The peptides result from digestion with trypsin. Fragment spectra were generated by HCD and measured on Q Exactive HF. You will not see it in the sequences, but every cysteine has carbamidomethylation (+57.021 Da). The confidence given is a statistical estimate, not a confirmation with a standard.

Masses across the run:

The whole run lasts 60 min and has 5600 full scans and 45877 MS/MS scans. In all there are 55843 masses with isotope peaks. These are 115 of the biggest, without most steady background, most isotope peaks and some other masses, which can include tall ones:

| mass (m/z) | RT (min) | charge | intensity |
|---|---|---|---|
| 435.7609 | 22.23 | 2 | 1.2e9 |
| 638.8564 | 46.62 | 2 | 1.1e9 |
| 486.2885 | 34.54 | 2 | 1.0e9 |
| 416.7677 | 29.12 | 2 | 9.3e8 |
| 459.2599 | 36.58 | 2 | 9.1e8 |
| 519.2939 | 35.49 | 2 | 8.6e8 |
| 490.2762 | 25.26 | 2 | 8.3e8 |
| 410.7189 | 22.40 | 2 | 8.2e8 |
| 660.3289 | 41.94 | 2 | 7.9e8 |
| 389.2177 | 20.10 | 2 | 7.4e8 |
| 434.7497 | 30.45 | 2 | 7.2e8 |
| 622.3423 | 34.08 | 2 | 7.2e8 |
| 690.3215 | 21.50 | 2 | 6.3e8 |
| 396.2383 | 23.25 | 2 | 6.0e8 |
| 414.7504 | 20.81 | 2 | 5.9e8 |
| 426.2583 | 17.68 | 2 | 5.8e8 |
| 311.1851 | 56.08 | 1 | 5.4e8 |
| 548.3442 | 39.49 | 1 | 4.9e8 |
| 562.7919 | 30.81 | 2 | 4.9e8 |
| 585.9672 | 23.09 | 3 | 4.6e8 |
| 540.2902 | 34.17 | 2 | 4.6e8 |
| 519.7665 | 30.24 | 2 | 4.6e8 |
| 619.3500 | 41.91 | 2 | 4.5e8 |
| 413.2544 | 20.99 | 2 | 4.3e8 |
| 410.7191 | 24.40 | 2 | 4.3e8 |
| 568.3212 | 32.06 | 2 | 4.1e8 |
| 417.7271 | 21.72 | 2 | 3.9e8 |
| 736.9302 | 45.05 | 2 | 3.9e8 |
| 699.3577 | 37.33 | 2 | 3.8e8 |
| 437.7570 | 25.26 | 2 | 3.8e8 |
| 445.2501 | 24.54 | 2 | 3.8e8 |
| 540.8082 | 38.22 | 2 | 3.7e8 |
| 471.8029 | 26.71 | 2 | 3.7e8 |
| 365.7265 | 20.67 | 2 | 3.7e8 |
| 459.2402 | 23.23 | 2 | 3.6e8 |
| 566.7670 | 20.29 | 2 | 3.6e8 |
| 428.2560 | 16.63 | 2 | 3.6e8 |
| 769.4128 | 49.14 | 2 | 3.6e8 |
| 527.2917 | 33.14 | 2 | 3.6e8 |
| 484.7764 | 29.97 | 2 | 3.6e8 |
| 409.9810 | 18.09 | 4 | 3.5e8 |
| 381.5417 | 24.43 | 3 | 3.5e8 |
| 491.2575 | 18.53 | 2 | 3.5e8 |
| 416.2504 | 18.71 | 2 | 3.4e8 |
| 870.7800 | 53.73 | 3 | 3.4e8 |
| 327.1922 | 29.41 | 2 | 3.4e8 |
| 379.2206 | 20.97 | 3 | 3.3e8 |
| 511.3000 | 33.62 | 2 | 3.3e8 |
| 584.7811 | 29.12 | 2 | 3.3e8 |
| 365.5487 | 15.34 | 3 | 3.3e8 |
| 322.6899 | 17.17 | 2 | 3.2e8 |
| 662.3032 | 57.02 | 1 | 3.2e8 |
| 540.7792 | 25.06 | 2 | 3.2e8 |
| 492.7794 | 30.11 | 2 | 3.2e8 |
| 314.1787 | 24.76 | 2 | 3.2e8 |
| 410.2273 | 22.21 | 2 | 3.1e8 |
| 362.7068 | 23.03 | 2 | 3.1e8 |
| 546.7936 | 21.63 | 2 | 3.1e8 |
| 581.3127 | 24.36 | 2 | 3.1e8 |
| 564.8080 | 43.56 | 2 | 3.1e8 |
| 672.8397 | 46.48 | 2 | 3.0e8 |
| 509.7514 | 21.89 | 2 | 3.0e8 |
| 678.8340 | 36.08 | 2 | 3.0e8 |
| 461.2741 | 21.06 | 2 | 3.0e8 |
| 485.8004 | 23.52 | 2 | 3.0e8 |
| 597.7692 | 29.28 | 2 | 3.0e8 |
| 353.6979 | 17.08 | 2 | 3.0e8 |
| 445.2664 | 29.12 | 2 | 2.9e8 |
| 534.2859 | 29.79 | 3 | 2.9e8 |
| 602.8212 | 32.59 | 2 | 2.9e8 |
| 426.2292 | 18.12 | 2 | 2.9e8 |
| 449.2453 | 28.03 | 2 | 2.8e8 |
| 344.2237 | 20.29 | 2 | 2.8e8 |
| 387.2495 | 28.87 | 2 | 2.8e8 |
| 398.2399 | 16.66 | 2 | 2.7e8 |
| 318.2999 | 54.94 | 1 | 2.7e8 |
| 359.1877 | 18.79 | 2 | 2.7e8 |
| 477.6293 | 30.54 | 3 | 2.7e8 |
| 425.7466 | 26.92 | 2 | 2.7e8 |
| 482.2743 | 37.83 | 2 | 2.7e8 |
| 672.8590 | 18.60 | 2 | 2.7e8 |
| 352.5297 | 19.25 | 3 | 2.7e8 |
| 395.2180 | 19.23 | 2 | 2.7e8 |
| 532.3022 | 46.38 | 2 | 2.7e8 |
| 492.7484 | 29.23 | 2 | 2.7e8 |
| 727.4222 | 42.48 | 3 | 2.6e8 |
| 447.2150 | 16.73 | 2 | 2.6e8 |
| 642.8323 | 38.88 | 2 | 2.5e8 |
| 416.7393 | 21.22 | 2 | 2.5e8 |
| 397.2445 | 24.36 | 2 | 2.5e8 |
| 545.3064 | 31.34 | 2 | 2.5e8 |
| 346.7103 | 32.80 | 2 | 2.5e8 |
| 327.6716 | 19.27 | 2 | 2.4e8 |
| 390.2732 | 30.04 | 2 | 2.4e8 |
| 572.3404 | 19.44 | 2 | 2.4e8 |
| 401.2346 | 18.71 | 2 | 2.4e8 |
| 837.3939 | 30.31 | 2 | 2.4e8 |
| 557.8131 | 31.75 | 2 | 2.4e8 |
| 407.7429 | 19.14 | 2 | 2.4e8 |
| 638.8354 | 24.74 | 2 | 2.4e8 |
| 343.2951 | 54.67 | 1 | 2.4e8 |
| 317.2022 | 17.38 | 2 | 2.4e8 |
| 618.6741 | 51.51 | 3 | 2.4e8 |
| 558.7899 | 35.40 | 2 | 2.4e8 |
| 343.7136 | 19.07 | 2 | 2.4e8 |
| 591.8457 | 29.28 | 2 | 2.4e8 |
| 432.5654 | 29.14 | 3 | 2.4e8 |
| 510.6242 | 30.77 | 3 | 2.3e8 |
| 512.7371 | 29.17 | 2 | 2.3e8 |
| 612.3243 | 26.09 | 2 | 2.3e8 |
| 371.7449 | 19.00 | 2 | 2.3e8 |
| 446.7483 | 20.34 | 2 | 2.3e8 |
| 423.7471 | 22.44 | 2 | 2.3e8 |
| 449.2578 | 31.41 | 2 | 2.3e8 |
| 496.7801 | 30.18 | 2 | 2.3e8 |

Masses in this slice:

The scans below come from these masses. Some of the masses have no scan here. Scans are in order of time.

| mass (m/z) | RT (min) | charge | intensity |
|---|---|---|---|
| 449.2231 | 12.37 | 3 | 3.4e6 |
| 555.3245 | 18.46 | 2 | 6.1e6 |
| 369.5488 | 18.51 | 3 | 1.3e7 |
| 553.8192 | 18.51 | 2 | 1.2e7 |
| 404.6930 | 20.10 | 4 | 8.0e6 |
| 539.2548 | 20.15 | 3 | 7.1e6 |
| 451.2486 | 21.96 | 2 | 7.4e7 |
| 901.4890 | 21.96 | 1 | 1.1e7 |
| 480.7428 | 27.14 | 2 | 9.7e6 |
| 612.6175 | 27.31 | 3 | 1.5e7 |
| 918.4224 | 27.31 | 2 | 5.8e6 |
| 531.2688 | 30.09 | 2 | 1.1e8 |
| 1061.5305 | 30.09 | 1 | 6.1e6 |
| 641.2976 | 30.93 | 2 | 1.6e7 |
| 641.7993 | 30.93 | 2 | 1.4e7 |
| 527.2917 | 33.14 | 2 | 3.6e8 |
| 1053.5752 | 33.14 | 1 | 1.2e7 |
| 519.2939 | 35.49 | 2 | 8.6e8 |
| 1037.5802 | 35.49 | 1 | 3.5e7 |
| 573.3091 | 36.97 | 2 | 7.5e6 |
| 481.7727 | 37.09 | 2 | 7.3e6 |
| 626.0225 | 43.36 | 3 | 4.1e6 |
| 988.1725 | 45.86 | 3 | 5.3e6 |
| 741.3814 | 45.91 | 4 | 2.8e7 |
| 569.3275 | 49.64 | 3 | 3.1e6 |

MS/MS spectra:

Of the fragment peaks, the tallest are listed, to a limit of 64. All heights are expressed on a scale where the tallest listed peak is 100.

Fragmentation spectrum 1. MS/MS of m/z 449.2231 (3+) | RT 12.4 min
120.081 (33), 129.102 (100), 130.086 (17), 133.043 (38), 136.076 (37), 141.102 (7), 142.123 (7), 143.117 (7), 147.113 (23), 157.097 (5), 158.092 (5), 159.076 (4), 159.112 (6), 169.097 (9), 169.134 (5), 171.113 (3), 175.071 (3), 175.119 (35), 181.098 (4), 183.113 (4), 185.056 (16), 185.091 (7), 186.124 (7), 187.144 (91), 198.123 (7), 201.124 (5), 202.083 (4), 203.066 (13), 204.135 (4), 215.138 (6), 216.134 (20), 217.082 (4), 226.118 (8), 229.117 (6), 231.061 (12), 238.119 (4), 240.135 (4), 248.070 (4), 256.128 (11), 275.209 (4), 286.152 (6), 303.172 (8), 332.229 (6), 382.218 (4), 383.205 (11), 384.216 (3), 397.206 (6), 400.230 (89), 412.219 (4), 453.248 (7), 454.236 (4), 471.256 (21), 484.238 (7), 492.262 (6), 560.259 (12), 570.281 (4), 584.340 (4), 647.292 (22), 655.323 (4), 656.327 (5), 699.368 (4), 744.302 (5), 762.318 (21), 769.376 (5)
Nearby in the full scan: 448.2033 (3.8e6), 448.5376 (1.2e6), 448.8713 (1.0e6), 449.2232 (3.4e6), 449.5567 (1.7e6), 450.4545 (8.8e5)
Ions assigned:
- 175.119: y1
- 400.230: y3
- 560.259: y4
- 647.292: y5
- 762.318: y6
- 216.134: b2
- 471.256: b5
- 584.340: b6
- 699.368: b7
- 158.092: y1-NH3
- 286.152: y2-NH3
- 382.218: y3-H2O
- 383.205: y3-NH3
- 744.302: y6-H2O
- 198.123: b2-H2O
- 453.248: b5-H2O
- 769.376: b8-NH3
- 238.119: int SPA-H2O
- 256.128: int SPA
- 397.206: int PALD
- 484.238: int PALDS
- 133.043: imm C(cam)
Plausible peptides:
  SKSPALDSCPQR (confident)

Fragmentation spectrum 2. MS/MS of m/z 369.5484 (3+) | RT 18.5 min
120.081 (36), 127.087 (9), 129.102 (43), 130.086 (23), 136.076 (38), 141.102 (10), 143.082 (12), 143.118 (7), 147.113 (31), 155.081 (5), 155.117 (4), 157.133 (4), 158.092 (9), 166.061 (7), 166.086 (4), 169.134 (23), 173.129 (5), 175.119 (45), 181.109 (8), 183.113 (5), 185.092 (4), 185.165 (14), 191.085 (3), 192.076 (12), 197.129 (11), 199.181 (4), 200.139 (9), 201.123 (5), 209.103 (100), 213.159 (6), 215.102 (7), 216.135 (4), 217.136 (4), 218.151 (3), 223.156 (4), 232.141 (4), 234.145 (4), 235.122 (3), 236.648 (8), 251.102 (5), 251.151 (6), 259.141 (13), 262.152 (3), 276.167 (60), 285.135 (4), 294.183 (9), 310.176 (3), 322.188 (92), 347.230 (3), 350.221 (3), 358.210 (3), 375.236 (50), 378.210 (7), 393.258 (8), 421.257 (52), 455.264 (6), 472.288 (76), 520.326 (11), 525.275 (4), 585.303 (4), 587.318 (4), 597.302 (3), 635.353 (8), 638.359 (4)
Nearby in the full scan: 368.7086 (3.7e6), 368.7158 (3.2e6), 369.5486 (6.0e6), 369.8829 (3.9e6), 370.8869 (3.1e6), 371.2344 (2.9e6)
Ions assigned:
- 175.119: y1
- 276.167: y2
- 375.236: y3
- 472.288: y4
- 236.648: y4^2+
- 587.318: y5
- 209.103: b2
- 322.188: b3
- 421.257: b4
- 520.326: b5
- 635.353: b6
- 158.092: y1-NH3
- 259.141: y2-NH3
- 358.210: y3-NH3
- 455.264: y4-NH3
- 181.109: a2
- 393.258: a4
- 169.134: int PV-CO
- 173.129: int VT-CO
- 183.113: int VT-H2O
- 185.165: int IV-CO
- 197.129: int PV
- 201.123: int VT
- 213.159: int IV
- 215.102: int VD
- 223.156: int HI-CO
- 251.151: int HI
- 350.221: int HIV
Plausible peptides:
  AHIVVDPVTR (confident)

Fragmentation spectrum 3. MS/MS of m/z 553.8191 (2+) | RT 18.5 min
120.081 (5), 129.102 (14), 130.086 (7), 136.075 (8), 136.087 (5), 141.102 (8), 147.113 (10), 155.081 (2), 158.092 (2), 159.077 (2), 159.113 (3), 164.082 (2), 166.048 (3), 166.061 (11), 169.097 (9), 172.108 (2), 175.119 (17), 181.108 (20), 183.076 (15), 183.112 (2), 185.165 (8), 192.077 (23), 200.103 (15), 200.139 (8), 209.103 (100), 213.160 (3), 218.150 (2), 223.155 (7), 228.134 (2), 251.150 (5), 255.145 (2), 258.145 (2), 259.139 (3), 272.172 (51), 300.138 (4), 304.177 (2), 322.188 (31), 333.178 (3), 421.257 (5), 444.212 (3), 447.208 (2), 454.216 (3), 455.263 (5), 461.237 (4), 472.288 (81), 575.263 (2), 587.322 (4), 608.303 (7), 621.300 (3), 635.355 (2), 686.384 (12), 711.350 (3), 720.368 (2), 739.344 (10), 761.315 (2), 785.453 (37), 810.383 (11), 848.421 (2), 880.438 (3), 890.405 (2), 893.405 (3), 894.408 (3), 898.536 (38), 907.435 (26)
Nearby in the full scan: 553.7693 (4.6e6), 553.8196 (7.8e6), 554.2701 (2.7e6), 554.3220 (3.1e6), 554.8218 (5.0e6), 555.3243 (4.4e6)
The same neutral mass as scan 2, in a different charge state and at about the same time. Recurring here: that scan's b2, b3, b4, b6, y1 and y4.
Ions assigned:
- 175.119: y1
- 472.288: y4
- 686.384: y6
- 785.453: y7
- 898.536: y8
- 209.103: b2
- 322.188: b3
- 421.257: b4
- 635.355: b6
- 158.092: y1-NH3
- 259.139: y2-NH3
- 455.263: y4-NH3
- 304.177: b3-H2O
- 181.108: a2
- 185.165: int IV-CO
- 213.160: int IV
- 223.155: int HI-CO
- 251.150: int HI
Plausible peptides:
  AHIVVDPVTR (confident)

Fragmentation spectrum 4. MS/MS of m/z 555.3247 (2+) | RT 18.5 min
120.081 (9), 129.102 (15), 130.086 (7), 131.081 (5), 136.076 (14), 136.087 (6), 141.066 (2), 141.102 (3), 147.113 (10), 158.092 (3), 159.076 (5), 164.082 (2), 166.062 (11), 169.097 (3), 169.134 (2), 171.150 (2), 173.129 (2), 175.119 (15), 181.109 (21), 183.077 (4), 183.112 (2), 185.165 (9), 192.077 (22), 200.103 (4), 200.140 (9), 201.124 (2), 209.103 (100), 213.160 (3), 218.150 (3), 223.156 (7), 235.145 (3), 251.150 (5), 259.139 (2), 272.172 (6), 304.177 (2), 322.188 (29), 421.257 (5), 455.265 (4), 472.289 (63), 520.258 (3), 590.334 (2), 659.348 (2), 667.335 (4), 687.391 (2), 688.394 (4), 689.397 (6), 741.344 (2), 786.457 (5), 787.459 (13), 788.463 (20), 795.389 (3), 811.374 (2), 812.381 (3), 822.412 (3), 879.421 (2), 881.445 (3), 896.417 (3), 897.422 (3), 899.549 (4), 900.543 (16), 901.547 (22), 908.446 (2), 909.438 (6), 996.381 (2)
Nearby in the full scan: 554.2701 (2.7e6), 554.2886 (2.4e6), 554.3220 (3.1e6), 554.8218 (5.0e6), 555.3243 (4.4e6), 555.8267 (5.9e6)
Ions assigned:
- 175.119: y1
- 472.289: y4
- 209.103: b2
- 322.188: b3
- 421.257: b4
- 158.092: y1-NH3
- 259.139: y2-NH3
- 455.265: y4-NH3
- 304.177: b3-H2O
- 181.109: a2
- 173.129: int VT-CO
- 183.112: int VT-H2O
- 185.165: int IV-CO
- 201.124: int VT
- 213.160: int IV
- 223.156: int HI-CO
- 251.150: int HI
Plausible peptides:
  AHIVVDPVTR picked at isotope +3 (confident)

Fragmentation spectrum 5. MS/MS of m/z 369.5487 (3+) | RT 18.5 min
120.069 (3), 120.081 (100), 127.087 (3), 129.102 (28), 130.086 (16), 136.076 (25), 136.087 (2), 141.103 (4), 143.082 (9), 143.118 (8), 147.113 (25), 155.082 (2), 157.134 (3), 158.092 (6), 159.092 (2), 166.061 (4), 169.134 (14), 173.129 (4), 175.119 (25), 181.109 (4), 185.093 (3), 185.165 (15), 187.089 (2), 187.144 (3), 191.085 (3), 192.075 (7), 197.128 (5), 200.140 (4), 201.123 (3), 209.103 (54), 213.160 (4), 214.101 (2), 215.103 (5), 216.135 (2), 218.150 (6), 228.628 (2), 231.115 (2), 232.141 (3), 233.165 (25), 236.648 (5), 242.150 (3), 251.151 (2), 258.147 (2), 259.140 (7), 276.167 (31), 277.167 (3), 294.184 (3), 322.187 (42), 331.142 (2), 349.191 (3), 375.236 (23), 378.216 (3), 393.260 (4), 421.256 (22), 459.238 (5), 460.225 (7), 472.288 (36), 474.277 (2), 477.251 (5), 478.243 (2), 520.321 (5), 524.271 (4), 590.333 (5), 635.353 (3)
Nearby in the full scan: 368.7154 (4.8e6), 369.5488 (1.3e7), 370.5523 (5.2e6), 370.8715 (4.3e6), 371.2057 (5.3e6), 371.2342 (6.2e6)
Same neutral mass as scan 3, at another charge and at about the same time. The peaks in common include that scan's b2, b3, b4, b6, y1 and y4.
Ions assigned:
- 175.119: y1
- 276.167: y2
- 375.236: y3
- 472.288: y4
- 236.648: y4^2+
- 209.103: b2
- 322.187: b3
- 421.256: b4
- 520.321: b5
- 635.353: b6
- 158.092: y1-NH3
- 259.140: y2-NH3
- 181.109: a2
- 393.260: a4
Plausible peptides:
  AHIVVDPVTR (confident)

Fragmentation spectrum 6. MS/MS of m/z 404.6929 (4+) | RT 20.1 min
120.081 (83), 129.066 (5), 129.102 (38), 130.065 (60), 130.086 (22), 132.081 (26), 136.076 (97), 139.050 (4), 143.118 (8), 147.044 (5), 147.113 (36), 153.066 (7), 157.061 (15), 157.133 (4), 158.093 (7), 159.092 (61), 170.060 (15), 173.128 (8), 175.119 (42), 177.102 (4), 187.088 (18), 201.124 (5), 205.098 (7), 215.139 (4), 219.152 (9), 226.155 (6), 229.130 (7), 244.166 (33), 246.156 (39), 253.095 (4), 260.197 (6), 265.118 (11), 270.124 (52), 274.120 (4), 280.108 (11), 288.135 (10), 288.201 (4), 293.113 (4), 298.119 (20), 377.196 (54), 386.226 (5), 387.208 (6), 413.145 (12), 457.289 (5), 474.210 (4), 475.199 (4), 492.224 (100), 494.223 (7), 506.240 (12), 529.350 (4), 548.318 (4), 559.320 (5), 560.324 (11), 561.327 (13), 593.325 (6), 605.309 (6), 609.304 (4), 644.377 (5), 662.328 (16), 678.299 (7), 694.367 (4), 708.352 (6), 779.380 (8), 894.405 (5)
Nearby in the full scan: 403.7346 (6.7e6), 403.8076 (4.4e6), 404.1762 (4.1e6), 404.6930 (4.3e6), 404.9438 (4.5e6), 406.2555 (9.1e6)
Ions assigned:
- 147.113: y1
- 244.166: y2
- 662.328: y11^2+
- 293.113: b2
- 129.102: y1-H2O
- 130.086: y1-NH3
- 226.155: y2-H2O
- 492.224: b8-NH3^2+
- 678.299: b11-NH3^2+
- 265.118: a2
- 136.076: imm Y
- 159.092: imm W
Plausible peptides:
  YEDHRLEGADWPK (probable)

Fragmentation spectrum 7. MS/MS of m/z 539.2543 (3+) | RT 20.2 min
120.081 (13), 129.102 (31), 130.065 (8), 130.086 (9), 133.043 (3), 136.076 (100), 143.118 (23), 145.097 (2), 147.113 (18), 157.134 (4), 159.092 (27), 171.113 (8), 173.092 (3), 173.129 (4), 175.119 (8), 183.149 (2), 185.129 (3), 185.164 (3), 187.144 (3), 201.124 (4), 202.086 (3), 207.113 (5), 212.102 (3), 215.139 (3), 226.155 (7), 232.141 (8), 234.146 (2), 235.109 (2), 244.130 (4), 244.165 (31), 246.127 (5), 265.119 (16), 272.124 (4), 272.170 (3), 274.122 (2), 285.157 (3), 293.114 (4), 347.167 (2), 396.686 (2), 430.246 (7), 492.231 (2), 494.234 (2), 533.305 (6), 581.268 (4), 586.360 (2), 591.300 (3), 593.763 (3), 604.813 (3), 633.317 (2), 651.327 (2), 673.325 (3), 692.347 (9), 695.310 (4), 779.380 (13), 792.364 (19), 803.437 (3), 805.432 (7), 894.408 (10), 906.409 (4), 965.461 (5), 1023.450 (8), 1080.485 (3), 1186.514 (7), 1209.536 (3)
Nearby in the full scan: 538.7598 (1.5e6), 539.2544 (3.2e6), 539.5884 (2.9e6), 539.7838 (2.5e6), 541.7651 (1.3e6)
Same neutral mass as scan 6, in a different charge state and at about the same time. Shared peaks include scan 6's b2, y1 and y2.
Ions assigned:
- 147.113: y1
- 244.165: y2
- 430.246: y3
- 673.325: y6
- 604.813: y10^2+
- 293.114: b2
- 1186.514: b10
- 593.763: b10^2+
- 129.102: y1-H2O
- 130.086: y1-NH3
- 226.155: y2-H2O
- 207.113: y3-NH3^2+
- 265.119: a2
- 136.076: imm Y
- 159.092: imm W
Plausible peptides:
  YEDHRLEGADWPK (confident)

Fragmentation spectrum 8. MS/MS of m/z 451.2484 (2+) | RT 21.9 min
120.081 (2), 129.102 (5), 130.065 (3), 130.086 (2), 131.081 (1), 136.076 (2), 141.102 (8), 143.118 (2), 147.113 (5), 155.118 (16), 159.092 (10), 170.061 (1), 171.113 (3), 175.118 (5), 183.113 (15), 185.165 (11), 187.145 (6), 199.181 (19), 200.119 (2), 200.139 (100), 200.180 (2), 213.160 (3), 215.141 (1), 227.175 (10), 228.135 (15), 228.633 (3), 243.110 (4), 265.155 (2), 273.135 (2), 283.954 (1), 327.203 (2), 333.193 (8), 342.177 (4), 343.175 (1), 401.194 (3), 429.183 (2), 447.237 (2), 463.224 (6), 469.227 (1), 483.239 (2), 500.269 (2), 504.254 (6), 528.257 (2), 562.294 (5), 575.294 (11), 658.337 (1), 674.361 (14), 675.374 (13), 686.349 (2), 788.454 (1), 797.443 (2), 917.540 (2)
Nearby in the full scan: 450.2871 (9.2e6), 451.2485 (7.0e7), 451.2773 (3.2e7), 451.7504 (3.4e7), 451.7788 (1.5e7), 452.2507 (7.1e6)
Ions assigned:
- 147.113: y1
- 333.193: y2
- 447.237: y3
- 504.254: y4
- 575.294: y5
- 674.361: y6
- 228.135: b2
- 327.203: b3
- 129.102: y1-H2O
- 130.086: y1-NH3
- 200.139: a2
- 143.118: int VA-CO
- 171.113: int VA
- 185.165: int IV-CO
- 213.160: int IV
- 243.110: int AGN
- 342.177: int VAGN
- 159.092: imm W
Plausible peptides:
  NIVAGNWK (confident)

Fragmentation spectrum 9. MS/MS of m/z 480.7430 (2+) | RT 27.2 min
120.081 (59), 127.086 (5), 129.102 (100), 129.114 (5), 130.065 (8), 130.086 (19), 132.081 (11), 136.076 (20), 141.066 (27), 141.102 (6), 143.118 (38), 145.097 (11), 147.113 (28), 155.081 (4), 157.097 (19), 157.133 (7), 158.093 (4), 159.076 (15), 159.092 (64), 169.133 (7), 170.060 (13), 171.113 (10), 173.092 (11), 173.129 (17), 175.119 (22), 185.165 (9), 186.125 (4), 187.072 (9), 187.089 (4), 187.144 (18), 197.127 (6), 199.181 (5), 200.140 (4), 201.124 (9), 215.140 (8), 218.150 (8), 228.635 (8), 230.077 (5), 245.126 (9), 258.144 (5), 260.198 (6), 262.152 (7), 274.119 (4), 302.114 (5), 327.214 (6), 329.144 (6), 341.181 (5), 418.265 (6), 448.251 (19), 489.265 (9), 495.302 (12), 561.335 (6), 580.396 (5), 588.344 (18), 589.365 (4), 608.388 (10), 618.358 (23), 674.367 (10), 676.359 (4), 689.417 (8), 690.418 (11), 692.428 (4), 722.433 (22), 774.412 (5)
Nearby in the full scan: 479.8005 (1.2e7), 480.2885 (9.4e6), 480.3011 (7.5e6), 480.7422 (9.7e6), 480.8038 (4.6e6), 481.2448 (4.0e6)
Ions assigned:
- 147.113: y1
- 260.198: y2
- 489.265: y4
- 588.344: y5
- 774.412: y6
- 187.072: b2
- 129.102: y1-H2O
- 130.086: y1-NH3
- 159.076: a2
- 329.144: int VDN
- 159.092: imm W
Plausible peptides:
  ADWVDNLK (likely)

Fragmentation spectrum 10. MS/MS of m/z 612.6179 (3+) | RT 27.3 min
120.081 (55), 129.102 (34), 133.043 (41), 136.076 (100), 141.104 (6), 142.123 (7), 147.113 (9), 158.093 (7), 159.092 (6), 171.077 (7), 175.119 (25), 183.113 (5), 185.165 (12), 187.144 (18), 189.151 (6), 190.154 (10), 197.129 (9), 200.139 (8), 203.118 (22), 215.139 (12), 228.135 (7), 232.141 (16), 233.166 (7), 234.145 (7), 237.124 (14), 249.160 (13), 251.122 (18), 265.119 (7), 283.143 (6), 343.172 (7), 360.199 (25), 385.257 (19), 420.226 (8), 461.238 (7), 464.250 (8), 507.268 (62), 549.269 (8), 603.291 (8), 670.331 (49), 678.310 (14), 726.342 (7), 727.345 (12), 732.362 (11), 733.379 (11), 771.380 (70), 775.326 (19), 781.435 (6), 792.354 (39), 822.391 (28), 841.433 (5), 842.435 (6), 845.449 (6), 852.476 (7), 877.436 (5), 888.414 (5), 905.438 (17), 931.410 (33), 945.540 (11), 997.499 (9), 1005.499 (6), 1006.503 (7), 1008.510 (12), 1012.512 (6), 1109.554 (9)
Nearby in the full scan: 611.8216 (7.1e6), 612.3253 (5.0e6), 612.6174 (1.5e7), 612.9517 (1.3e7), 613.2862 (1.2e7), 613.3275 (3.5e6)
Ions assigned:
- 175.119: y1
- 232.141: y2
- 360.199: y3
- 507.268: y4
- 670.331: y5
- 771.380: y6
- 931.410: y7
- 420.226: b3
- 549.269: b4
- 678.310: b5
- 792.354: b6
- 905.438: b7
- 158.093: y1-NH3
- 343.172: y3-NH3
- 775.326: b6-NH3
- 888.414: b7-NH3
- 200.139: int NL-CO
- 228.135: int NL
- 237.124: int TY-CO
- 265.119: int TY
- 120.081: imm F
- 133.043: imm C(cam)
- 136.076: imm Y
Plausible peptides:
  KYQEENLCTYFQGR (confident)

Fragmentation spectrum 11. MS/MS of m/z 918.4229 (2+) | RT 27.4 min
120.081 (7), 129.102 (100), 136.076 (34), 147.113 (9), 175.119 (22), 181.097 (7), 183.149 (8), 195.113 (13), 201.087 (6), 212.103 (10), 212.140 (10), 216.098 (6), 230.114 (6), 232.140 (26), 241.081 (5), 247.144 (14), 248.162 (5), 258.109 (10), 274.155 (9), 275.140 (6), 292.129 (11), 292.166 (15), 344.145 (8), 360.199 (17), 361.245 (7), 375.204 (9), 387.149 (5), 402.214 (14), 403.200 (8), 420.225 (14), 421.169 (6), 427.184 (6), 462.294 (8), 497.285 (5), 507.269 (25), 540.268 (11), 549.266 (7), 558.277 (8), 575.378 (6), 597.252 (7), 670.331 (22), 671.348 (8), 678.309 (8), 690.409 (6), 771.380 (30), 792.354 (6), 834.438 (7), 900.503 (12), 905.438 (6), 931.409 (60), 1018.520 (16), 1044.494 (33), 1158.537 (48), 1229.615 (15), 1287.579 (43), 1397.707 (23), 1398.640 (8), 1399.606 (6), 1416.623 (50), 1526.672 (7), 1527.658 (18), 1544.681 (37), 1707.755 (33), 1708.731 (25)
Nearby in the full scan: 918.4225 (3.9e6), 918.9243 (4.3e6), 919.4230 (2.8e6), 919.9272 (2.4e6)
The same neutral mass as scan 10, in a different charge state and at about the same time. Shared peaks include that scan's b7, y1, y2, y3, y4, y5, y6 and y7.
Ions assigned:
- 175.119: y1
- 232.140: y2
- 360.199: y3
- 507.269: y4
- 670.331: y5
- 771.380: y6
- 931.409: y7
- 1044.494: y8
- 1158.537: y9
- 1287.579: y10
- 1416.623: y11
- 1544.681: y12
- 1707.755: y13
- 292.166: b2
- 420.225: b3
- 549.266: b4
- 678.309: b5
- 792.354: b6
- 905.438: b7
- 1399.606: y11-NH3
- 1526.672: y12-H2O
- 1527.658: y12-NH3
- 274.155: b2-H2O
- 275.140: b2-NH3
- 402.214: b3-H2O
- 403.200: b3-NH3
- 230.114: int QE-CO
- 258.109: int QE
- 292.129: int YQ
- 387.149: int QEE
- 120.081: imm F
- 136.076: imm Y
Plausible peptides:
  KYQEENLCTYFQGR (confident)

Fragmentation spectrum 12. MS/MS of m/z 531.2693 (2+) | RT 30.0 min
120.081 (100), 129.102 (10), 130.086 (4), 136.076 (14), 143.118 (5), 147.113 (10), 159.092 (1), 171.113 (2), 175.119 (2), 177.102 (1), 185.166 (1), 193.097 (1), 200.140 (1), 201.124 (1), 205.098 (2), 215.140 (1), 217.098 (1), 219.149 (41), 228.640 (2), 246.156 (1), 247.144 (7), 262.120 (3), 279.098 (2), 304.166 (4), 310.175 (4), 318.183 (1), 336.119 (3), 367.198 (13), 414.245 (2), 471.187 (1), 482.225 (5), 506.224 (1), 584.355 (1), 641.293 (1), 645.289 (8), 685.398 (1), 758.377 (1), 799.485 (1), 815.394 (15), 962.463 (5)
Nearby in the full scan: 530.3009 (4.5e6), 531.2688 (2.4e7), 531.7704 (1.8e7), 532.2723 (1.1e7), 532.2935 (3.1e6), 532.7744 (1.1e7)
Ions assigned:
- 147.113: y1
- 310.175: y2
- 367.198: y3
- 482.225: y4
- 645.289: y5
- 758.377: y6
- 815.394: y7
- 962.463: y8
- 247.144: b2
- 304.166: b3
- 129.102: y1-H2O
- 130.086: y1-NH3
- 219.149: a2
- 143.118: int GI-CO
- 171.113: int GI
- 177.102: int FG-CO
- 205.098: int FG
- 279.098: int YD
- 318.183: int FGI
- 336.119: int YDG
- 120.081: imm F
- 136.076: imm Y
Plausible peptides:
  VFGIYDGYK (confident)

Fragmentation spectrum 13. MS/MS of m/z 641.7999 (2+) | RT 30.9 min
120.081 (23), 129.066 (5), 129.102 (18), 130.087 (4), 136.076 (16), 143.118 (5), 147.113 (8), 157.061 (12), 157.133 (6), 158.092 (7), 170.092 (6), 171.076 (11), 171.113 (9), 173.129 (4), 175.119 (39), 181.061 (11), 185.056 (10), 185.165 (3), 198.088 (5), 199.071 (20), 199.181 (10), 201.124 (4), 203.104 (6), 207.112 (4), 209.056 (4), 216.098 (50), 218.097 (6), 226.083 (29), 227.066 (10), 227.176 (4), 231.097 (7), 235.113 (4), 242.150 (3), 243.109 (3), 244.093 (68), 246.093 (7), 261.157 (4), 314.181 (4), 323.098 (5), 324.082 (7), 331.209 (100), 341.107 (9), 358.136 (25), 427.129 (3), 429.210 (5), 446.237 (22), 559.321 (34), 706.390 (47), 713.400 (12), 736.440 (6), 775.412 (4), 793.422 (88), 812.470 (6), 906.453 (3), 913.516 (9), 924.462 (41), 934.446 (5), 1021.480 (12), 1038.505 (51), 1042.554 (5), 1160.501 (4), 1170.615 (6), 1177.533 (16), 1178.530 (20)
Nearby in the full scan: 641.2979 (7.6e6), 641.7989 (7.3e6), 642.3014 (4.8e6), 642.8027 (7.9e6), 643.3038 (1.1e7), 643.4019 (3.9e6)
Ions assigned:
- 175.119: y1
- 331.209: y3
- 446.237: y4
- 559.321: y5
- 706.390: y6
- 793.422: y7
- 924.462: y8
- 1038.505: y9
- 244.093: b2
- 358.136: b3
- 158.092: y1-NH3
- 314.181: y3-NH3
- 429.210: y4-NH3
- 775.412: y7-H2O
- 906.453: y8-H2O
- 1021.480: y9-NH3
- 226.083: b2-H2O
- 227.066: b2-NH3
- 341.107: b3-NH3
- 216.098: a2
- 218.097: int NM-CO
- 246.093: int NM
- 120.081: imm F
Plausible peptides:
  NENMSFLDGVR picked at isotope +1 (confident)

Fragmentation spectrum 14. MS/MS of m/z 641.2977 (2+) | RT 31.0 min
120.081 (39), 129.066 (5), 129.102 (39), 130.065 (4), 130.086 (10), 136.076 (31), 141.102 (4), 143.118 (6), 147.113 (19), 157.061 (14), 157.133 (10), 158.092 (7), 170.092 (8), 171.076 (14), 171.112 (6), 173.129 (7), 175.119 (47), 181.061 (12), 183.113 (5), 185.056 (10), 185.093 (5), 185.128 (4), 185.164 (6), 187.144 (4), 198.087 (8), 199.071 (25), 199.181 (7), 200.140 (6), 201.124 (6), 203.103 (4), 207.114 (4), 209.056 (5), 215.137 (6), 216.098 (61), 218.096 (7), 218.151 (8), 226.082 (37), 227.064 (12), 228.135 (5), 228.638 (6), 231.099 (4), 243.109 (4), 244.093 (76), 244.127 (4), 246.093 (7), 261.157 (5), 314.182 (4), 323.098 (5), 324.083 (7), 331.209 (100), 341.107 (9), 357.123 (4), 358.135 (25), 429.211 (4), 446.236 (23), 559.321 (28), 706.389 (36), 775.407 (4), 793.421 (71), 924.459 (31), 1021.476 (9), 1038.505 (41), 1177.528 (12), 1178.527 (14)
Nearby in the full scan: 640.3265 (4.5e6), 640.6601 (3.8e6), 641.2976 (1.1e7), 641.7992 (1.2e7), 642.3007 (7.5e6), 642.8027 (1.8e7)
Ions assigned:
- 175.119: y1
- 331.209: y3
- 446.236: y4
- 559.321: y5
- 706.389: y6
- 793.421: y7
- 924.459: y8
- 1038.505: y9
- 244.093: b2
- 358.135: b3
- 158.092: y1-NH3
- 314.182: y3-NH3
- 429.211: y4-NH3
- 775.407: y7-H2O
- 1021.476: y9-NH3
- 226.082: b2-H2O
- 227.064: b2-NH3
- 341.107: b3-NH3
- 216.098: a2
- 218.096: int NM-CO
- 246.093: int NM
- 120.081: imm F
Plausible peptides:
  NENMSFLDGVR (confident)

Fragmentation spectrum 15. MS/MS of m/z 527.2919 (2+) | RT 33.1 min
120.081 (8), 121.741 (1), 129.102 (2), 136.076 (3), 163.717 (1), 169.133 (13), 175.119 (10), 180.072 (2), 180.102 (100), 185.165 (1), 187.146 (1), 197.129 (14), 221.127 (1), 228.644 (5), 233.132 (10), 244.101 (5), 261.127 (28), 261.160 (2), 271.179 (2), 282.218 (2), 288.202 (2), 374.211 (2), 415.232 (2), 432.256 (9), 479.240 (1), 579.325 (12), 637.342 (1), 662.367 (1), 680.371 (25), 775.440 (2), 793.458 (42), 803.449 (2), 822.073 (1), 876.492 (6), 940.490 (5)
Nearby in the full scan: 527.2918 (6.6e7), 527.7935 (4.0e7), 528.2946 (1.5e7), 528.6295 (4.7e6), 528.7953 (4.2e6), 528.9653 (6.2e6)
Ions assigned:
- 175.119: y1
- 288.202: y2
- 432.256: y4
- 579.325: y5
- 680.371: y6
- 793.458: y7
- 940.490: y8
- 261.127: b2
- 374.211: b3
- 271.179: y2-NH3
- 415.232: y4-NH3
- 662.367: y6-H2O
- 775.440: y7-H2O
- 876.492: y8-CH4SO
- 197.129: b2-CH4SO
- 233.132: a2
- 120.081: imm F
Plausible peptides:
  IM[+15.9949]LTFGSIR (confident)

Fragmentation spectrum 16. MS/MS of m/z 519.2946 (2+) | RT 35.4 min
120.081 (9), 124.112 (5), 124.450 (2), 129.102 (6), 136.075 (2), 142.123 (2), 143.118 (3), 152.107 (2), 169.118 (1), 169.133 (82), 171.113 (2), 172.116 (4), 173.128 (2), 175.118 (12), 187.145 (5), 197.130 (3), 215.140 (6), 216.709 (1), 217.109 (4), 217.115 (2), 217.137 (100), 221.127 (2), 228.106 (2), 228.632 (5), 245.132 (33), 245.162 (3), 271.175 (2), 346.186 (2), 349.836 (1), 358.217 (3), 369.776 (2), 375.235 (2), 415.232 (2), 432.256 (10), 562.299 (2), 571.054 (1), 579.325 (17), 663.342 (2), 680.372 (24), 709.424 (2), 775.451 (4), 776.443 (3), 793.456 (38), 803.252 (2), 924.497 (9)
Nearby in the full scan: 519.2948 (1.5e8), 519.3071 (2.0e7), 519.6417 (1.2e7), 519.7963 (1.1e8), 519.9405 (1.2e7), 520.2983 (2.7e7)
Relative to scan 15, the neutral mass is about 15.99 Da lighter. Shared peaks include that scan's y1, y4, y5, y6 and y7. Moved by the same mass: scan 15's b2 to 245.132, b3 to 358.217, y8 to 924.497.
Ions assigned:
- 175.118: y1
- 375.235: y3
- 432.256: y4
- 579.325: y5
- 680.372: y6
- 793.456: y7
- 924.497: y8
- 245.132: b2
- 358.217: b3
- 271.175: y2-NH3
- 415.232: y4-NH3
- 562.299: y5-NH3
- 775.451: y7-H2O
- 217.137: a2
- 187.145: int LT-CO
- 197.130: int LT-H2O
- 215.140: int LT
- 120.081: imm F
Plausible peptides:
  IMLTFGSIR (confident)

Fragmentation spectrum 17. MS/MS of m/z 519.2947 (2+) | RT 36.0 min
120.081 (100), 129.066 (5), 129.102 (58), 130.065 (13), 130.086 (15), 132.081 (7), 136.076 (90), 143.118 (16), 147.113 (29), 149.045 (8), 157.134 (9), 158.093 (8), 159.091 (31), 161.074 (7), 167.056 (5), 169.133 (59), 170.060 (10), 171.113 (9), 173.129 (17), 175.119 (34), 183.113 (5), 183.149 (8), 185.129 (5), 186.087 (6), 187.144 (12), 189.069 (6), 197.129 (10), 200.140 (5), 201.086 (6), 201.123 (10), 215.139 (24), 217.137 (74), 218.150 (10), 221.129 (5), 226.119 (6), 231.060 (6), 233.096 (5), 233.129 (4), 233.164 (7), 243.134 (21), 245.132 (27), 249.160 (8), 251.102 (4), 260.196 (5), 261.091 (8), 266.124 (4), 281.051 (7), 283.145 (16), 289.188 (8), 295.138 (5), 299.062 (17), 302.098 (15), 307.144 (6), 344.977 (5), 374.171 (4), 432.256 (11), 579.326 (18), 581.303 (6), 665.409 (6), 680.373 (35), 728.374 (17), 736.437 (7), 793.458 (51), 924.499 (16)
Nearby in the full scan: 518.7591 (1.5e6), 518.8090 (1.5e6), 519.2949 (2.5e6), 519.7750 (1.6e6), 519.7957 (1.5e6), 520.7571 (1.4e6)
The same precursor as scan 16. The peaks in common include scan 16's b2, y1, y4, y5, y6, y7 and y8.
Ions assigned:
- 175.119: y1
- 432.256: y4
- 579.326: y5
- 680.373: y6
- 793.458: y7
- 924.499: y8
- 245.132: b2
- 158.093: y1-NH3
- 217.137: a2
- 120.081: imm F
Plausible peptides:
  IMLTFGSIR (confident)

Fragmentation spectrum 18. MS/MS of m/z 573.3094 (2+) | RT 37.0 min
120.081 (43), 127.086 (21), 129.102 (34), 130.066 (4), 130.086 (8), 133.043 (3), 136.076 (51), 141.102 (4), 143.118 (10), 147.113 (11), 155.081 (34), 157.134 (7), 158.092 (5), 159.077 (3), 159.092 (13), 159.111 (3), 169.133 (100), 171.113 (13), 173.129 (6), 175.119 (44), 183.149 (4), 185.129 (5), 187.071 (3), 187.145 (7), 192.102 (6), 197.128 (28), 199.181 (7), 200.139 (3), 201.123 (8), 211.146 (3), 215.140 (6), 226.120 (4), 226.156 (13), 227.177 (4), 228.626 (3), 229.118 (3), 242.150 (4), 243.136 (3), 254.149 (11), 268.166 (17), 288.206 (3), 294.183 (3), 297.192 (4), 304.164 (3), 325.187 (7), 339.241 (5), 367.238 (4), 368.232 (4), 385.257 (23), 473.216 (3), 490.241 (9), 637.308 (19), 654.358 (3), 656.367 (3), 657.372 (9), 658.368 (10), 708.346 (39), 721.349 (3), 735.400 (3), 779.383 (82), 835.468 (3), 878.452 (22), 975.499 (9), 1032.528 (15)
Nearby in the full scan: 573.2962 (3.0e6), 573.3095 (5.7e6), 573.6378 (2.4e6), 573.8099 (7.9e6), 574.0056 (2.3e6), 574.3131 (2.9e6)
Ions assigned:
- 175.119: y1
- 304.164: y2
- 490.241: y3
- 637.308: y4
- 708.346: y5
- 779.383: y6
- 878.452: y7
- 975.499: y8
- 1032.528: y9
- 171.113: b2
- 268.166: b3
- 367.238: b4
- 158.092: y1-NH3
- 473.216: y3-NH3
- 143.118: a2
- 339.241: a4
- 127.086: int GP-CO
- 155.081: int GP
- 169.133: int PV-CO
- 197.128: int PV
- 242.150: int VAA
- 254.149: int GPV
- 325.187: int GPVA
- 120.081: imm F
- 159.092: imm W
Plausible peptides:
  LGPVAAFWER (confident)

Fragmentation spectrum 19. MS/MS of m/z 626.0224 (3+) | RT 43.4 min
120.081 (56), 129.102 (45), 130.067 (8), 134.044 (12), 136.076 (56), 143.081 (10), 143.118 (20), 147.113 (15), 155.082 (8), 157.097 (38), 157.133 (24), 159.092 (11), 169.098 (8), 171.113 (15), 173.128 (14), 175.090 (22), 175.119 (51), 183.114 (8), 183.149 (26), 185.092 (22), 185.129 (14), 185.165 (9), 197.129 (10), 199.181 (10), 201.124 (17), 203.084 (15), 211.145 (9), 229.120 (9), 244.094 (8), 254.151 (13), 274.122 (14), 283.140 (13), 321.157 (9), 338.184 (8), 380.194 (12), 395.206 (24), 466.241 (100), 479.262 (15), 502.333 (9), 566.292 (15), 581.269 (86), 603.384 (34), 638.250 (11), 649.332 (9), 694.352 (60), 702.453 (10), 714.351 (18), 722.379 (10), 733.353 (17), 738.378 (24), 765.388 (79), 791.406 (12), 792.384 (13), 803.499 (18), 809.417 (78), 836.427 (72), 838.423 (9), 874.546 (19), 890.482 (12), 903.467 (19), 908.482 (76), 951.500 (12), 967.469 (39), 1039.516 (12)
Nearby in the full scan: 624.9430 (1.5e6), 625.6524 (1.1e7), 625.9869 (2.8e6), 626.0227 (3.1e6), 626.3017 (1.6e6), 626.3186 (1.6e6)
Ions assigned:
- 175.119: y1
- 502.333: y4
- 603.384: y5
- 702.453: y6
- 803.499: y7
- 874.546: y8
- 733.353: b6
- 903.467: b8
- 136.076: imm Y
Plausible peptides:
  KYTPQDVAVATVTTLLR (confident)
Further peaks fit a co-eluting peptide: SPPGQVTAAVMAAIDAGYR (3+), giving b2 185.092, y2 338.184, y3 395.206, y4 466.241, b6 566.292, y5 581.269, y6 694.352, b8 738.378, y7 765.388, b9 809.417, y8 836.427, b10 908.482, y9 967.469

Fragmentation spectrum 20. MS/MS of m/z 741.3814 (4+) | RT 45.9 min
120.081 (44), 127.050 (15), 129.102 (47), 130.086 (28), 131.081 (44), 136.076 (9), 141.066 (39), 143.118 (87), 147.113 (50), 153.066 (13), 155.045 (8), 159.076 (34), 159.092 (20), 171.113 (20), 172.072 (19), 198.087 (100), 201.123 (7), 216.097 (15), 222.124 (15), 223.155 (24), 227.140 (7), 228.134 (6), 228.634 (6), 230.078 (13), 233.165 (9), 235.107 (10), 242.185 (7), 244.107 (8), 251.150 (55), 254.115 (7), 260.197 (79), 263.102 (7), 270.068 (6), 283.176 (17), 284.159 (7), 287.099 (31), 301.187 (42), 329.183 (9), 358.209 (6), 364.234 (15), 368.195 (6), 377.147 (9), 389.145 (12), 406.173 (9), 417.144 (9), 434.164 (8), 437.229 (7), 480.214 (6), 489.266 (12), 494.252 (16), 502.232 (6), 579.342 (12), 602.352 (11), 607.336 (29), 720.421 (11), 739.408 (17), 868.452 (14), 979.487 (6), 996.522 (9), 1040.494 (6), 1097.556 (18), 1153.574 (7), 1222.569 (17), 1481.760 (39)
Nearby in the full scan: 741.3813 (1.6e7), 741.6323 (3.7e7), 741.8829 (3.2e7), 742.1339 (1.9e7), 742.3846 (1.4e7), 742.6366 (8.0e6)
Ions assigned:
- 147.113: y1
- 260.197: y2
- 489.266: y4
- 602.352: y5
- 739.408: y6
- 868.452: y7
- 996.522: y8
- 1097.556: y9
- 159.076: b2
- 216.097: b3
- 329.183: b4
- 1481.760: b14
- 129.102: y1-H2O
- 130.086: y1-NH3
- 242.185: y2-H2O
- 979.487: y8-NH3
- 141.066: b2-H2O
- 198.087: b3-H2O
- 368.195: b5-H2O
- 131.081: a2
- 301.187: a4
- 143.118: int GL-CO
- 171.113: int GL
- 172.072: int GN
- 201.123: int SI
- 223.155: int LH-CO
- 228.134: int LN
- 230.078: int ND
- 235.107: int DF-CO
- 244.107: int GW
- 251.150: int LH
- 263.102: int DF
- 287.099: int GND
- 364.234: int LHL
- 377.147: int NDF
- 434.164: int GNDF
- 437.229: int WLH
- 494.252: int GWLH
- 120.081: imm F
- 159.092: imm W
Plausible peptides:
  GTGLGNDFLGWLHLPSSITQEHLNDLK (probable)

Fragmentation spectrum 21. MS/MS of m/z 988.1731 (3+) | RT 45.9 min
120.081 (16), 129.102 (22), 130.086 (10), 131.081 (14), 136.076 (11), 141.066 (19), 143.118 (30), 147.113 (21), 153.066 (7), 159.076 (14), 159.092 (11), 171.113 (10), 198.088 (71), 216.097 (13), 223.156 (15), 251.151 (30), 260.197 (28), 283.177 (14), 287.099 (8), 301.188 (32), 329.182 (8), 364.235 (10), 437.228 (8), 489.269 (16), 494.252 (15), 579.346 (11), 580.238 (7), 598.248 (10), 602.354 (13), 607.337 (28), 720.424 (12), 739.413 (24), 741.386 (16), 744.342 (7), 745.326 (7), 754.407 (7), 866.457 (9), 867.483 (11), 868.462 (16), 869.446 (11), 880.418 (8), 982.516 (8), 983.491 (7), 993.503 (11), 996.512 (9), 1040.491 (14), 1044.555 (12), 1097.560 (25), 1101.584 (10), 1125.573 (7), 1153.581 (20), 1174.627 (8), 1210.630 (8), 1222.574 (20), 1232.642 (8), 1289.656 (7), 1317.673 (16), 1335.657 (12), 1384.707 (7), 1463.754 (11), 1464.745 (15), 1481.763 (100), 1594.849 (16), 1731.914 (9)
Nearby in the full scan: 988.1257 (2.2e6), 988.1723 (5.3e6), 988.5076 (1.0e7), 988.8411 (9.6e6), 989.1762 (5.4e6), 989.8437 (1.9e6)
The same neutral mass as scan 20, in a different charge state and at about the same time. The peaks in common include scan 20's y1, y2, y4, y5, y6, y7, y8 and y9.
Ions assigned:
- 147.113: y1
- 260.197: y2
- 489.269: y4
- 602.354: y5
- 739.413: y6
- 868.462: y7
- 996.512: y8
- 1097.560: y9
- 1210.630: y10
- 1384.707: y12
- 1594.849: y14
- 1731.914: y15
- 866.457: y15^2+
- 1044.555: y18^2+
- 1174.627: y20^2+
- 1317.673: y23^2+
- 159.076: b2
- 216.097: b3
- 329.182: b4
- 1481.763: b14
- 741.386: b14^2+
- 129.102: y1-H2O
- 130.086: y1-NH3
- 141.066: b2-H2O
- 198.088: b3-H2O
- 598.248: b7-NH3
- 744.342: b8-H2O
- 745.326: b8-NH3
- 1463.754: b14-H2O
- 1464.745: b14-NH3
- 131.081: a2
- 301.188: a4
- 982.516: precursor-NH3^3+
- 143.118: int GL-CO
- 171.113: int GL
- 223.156: int LH-CO
- 251.151: int LH
- 287.099: int GND
- 364.235: int LHL
- 437.228: int WLH
- 494.252: int GWLH
- 120.081: imm F
- 159.092: imm W
Plausible peptides:
  GTGLGNDFLGWLHLPSSITQEHLNDLK (confident)

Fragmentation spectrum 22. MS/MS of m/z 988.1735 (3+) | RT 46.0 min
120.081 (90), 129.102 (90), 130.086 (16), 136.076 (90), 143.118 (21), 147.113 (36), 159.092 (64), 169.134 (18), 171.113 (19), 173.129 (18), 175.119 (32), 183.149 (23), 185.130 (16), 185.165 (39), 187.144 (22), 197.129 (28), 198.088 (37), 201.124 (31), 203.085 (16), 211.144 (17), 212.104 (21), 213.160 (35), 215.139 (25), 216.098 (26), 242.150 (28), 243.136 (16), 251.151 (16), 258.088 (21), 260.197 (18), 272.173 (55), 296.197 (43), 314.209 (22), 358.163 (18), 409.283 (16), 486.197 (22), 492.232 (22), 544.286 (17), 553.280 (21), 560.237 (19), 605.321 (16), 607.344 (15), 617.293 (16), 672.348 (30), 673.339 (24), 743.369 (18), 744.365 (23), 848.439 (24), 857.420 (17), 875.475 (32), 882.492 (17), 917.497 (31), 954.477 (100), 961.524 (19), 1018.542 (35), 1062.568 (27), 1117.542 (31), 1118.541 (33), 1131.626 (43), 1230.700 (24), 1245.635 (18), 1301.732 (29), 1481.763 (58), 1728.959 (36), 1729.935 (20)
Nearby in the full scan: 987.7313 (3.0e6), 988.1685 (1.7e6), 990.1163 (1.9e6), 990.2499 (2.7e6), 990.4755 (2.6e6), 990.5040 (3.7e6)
Same precursor as scan 21 and at about the same time. Recurring here: scan 21's b3, b14, y1 and y2.
Ions assigned:
- 147.113: y1
- 260.197: y2
- 216.098: b3
- 1481.763: b14
- 129.102: y1-H2O
- 130.086: y1-NH3
- 198.088: b3-H2O
- 857.420: b9-H2O
- 120.081: imm F
- 159.092: imm W
Plausible peptides:
  GTGLGNDFLGWLHLPSSITQEHLNDLK (possible)

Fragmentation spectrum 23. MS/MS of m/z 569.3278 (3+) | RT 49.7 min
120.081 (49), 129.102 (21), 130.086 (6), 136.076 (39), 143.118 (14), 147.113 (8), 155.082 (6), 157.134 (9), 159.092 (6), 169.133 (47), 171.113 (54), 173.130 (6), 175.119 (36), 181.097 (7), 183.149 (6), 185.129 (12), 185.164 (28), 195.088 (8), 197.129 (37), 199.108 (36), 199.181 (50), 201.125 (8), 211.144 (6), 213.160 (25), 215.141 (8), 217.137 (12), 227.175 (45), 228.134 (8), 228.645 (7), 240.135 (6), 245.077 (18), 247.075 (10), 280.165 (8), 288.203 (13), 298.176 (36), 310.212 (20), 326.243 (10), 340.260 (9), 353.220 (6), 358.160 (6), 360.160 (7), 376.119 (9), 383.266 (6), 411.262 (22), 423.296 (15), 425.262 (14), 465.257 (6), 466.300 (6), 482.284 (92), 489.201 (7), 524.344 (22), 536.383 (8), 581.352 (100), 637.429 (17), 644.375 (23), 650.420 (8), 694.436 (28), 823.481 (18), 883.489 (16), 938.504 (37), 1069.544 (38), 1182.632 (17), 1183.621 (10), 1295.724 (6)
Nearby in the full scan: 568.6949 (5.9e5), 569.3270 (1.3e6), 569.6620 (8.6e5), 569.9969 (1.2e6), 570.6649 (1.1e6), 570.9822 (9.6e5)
Ions assigned:
- 175.119: y1
- 288.203: y2
- 425.262: y3
- 482.284: y4
- 581.352: y5
- 694.436: y6
- 823.481: y7
- 938.504: y8
- 1069.544: y9
- 1182.632: y10
- 1295.724: y11
- 199.108: b2
- 298.176: b3
- 411.262: b4
- 524.344: b5
- 637.429: b6
- 883.489: b8
- 465.257: y4-NH3
- 181.097: b2-H2O
- 280.165: b3-H2O
- 171.113: a2
- 383.266: a4
- 169.133: int PV-CO
- 185.164: int VI-CO
- 195.088: int GH
- 197.129: int PV
- 199.181: int IL-CO
- 213.160: int VI
- 227.175: int IL
- 245.077: int DE
- 247.075: int MD
- 310.212: int PVI
- 326.243: int VIL
- 340.260: int ILL
- 358.160: int DEI
- 360.160: int LMD
- 376.119: int MDE
- 423.296: int PVIL
- 489.201: int LMDE
- 536.383: int PVILL
Plausible peptides:
  TPVILLMDEIVGHLR (confident)

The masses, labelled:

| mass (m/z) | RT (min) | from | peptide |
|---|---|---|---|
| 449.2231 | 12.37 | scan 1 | SKSPALDSCPQR |
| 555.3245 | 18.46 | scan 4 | AHIVVDPVTR picked at isotope +3 |
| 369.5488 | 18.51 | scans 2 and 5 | AHIVVDPVTR |
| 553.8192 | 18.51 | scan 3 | AHIVVDPVTR |
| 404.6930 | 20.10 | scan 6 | YEDHRLEGADWPK |
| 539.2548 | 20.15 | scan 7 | YEDHRLEGADWPK |
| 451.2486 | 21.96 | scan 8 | NIVAGNWK |
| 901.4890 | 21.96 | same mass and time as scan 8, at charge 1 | NIVAGNWK |
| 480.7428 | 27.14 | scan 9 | ADWVDNLK (uncertain) |
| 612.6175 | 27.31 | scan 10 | KYQEENLCTYFQGR |
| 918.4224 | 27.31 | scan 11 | KYQEENLCTYFQGR |
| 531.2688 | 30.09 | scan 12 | VFGIYDGYK |
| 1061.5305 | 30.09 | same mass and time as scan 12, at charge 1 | VFGIYDGYK |
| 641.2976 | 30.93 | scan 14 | NENMSFLDGVR |
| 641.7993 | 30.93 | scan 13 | NENMSFLDGVR picked at isotope +1 |
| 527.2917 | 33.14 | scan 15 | IM[+15.9949]LTFGSIR |
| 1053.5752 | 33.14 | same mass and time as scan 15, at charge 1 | IM[+15.9949]LTFGSIR |
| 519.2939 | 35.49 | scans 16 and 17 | IMLTFGSIR |
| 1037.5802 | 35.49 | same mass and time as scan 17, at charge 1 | IMLTFGSIR |
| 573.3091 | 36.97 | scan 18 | LGPVAAFWER |
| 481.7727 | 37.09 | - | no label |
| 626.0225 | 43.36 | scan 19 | KYTPQDVAVATVTTLLR |
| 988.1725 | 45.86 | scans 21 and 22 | GTGLGNDFLGWLHLPSSITQEHLNDLK |
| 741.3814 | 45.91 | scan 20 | GTGLGNDFLGWLHLPSSITQEHLNDLK |
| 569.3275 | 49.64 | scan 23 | TPVILLMDEIVGHLR |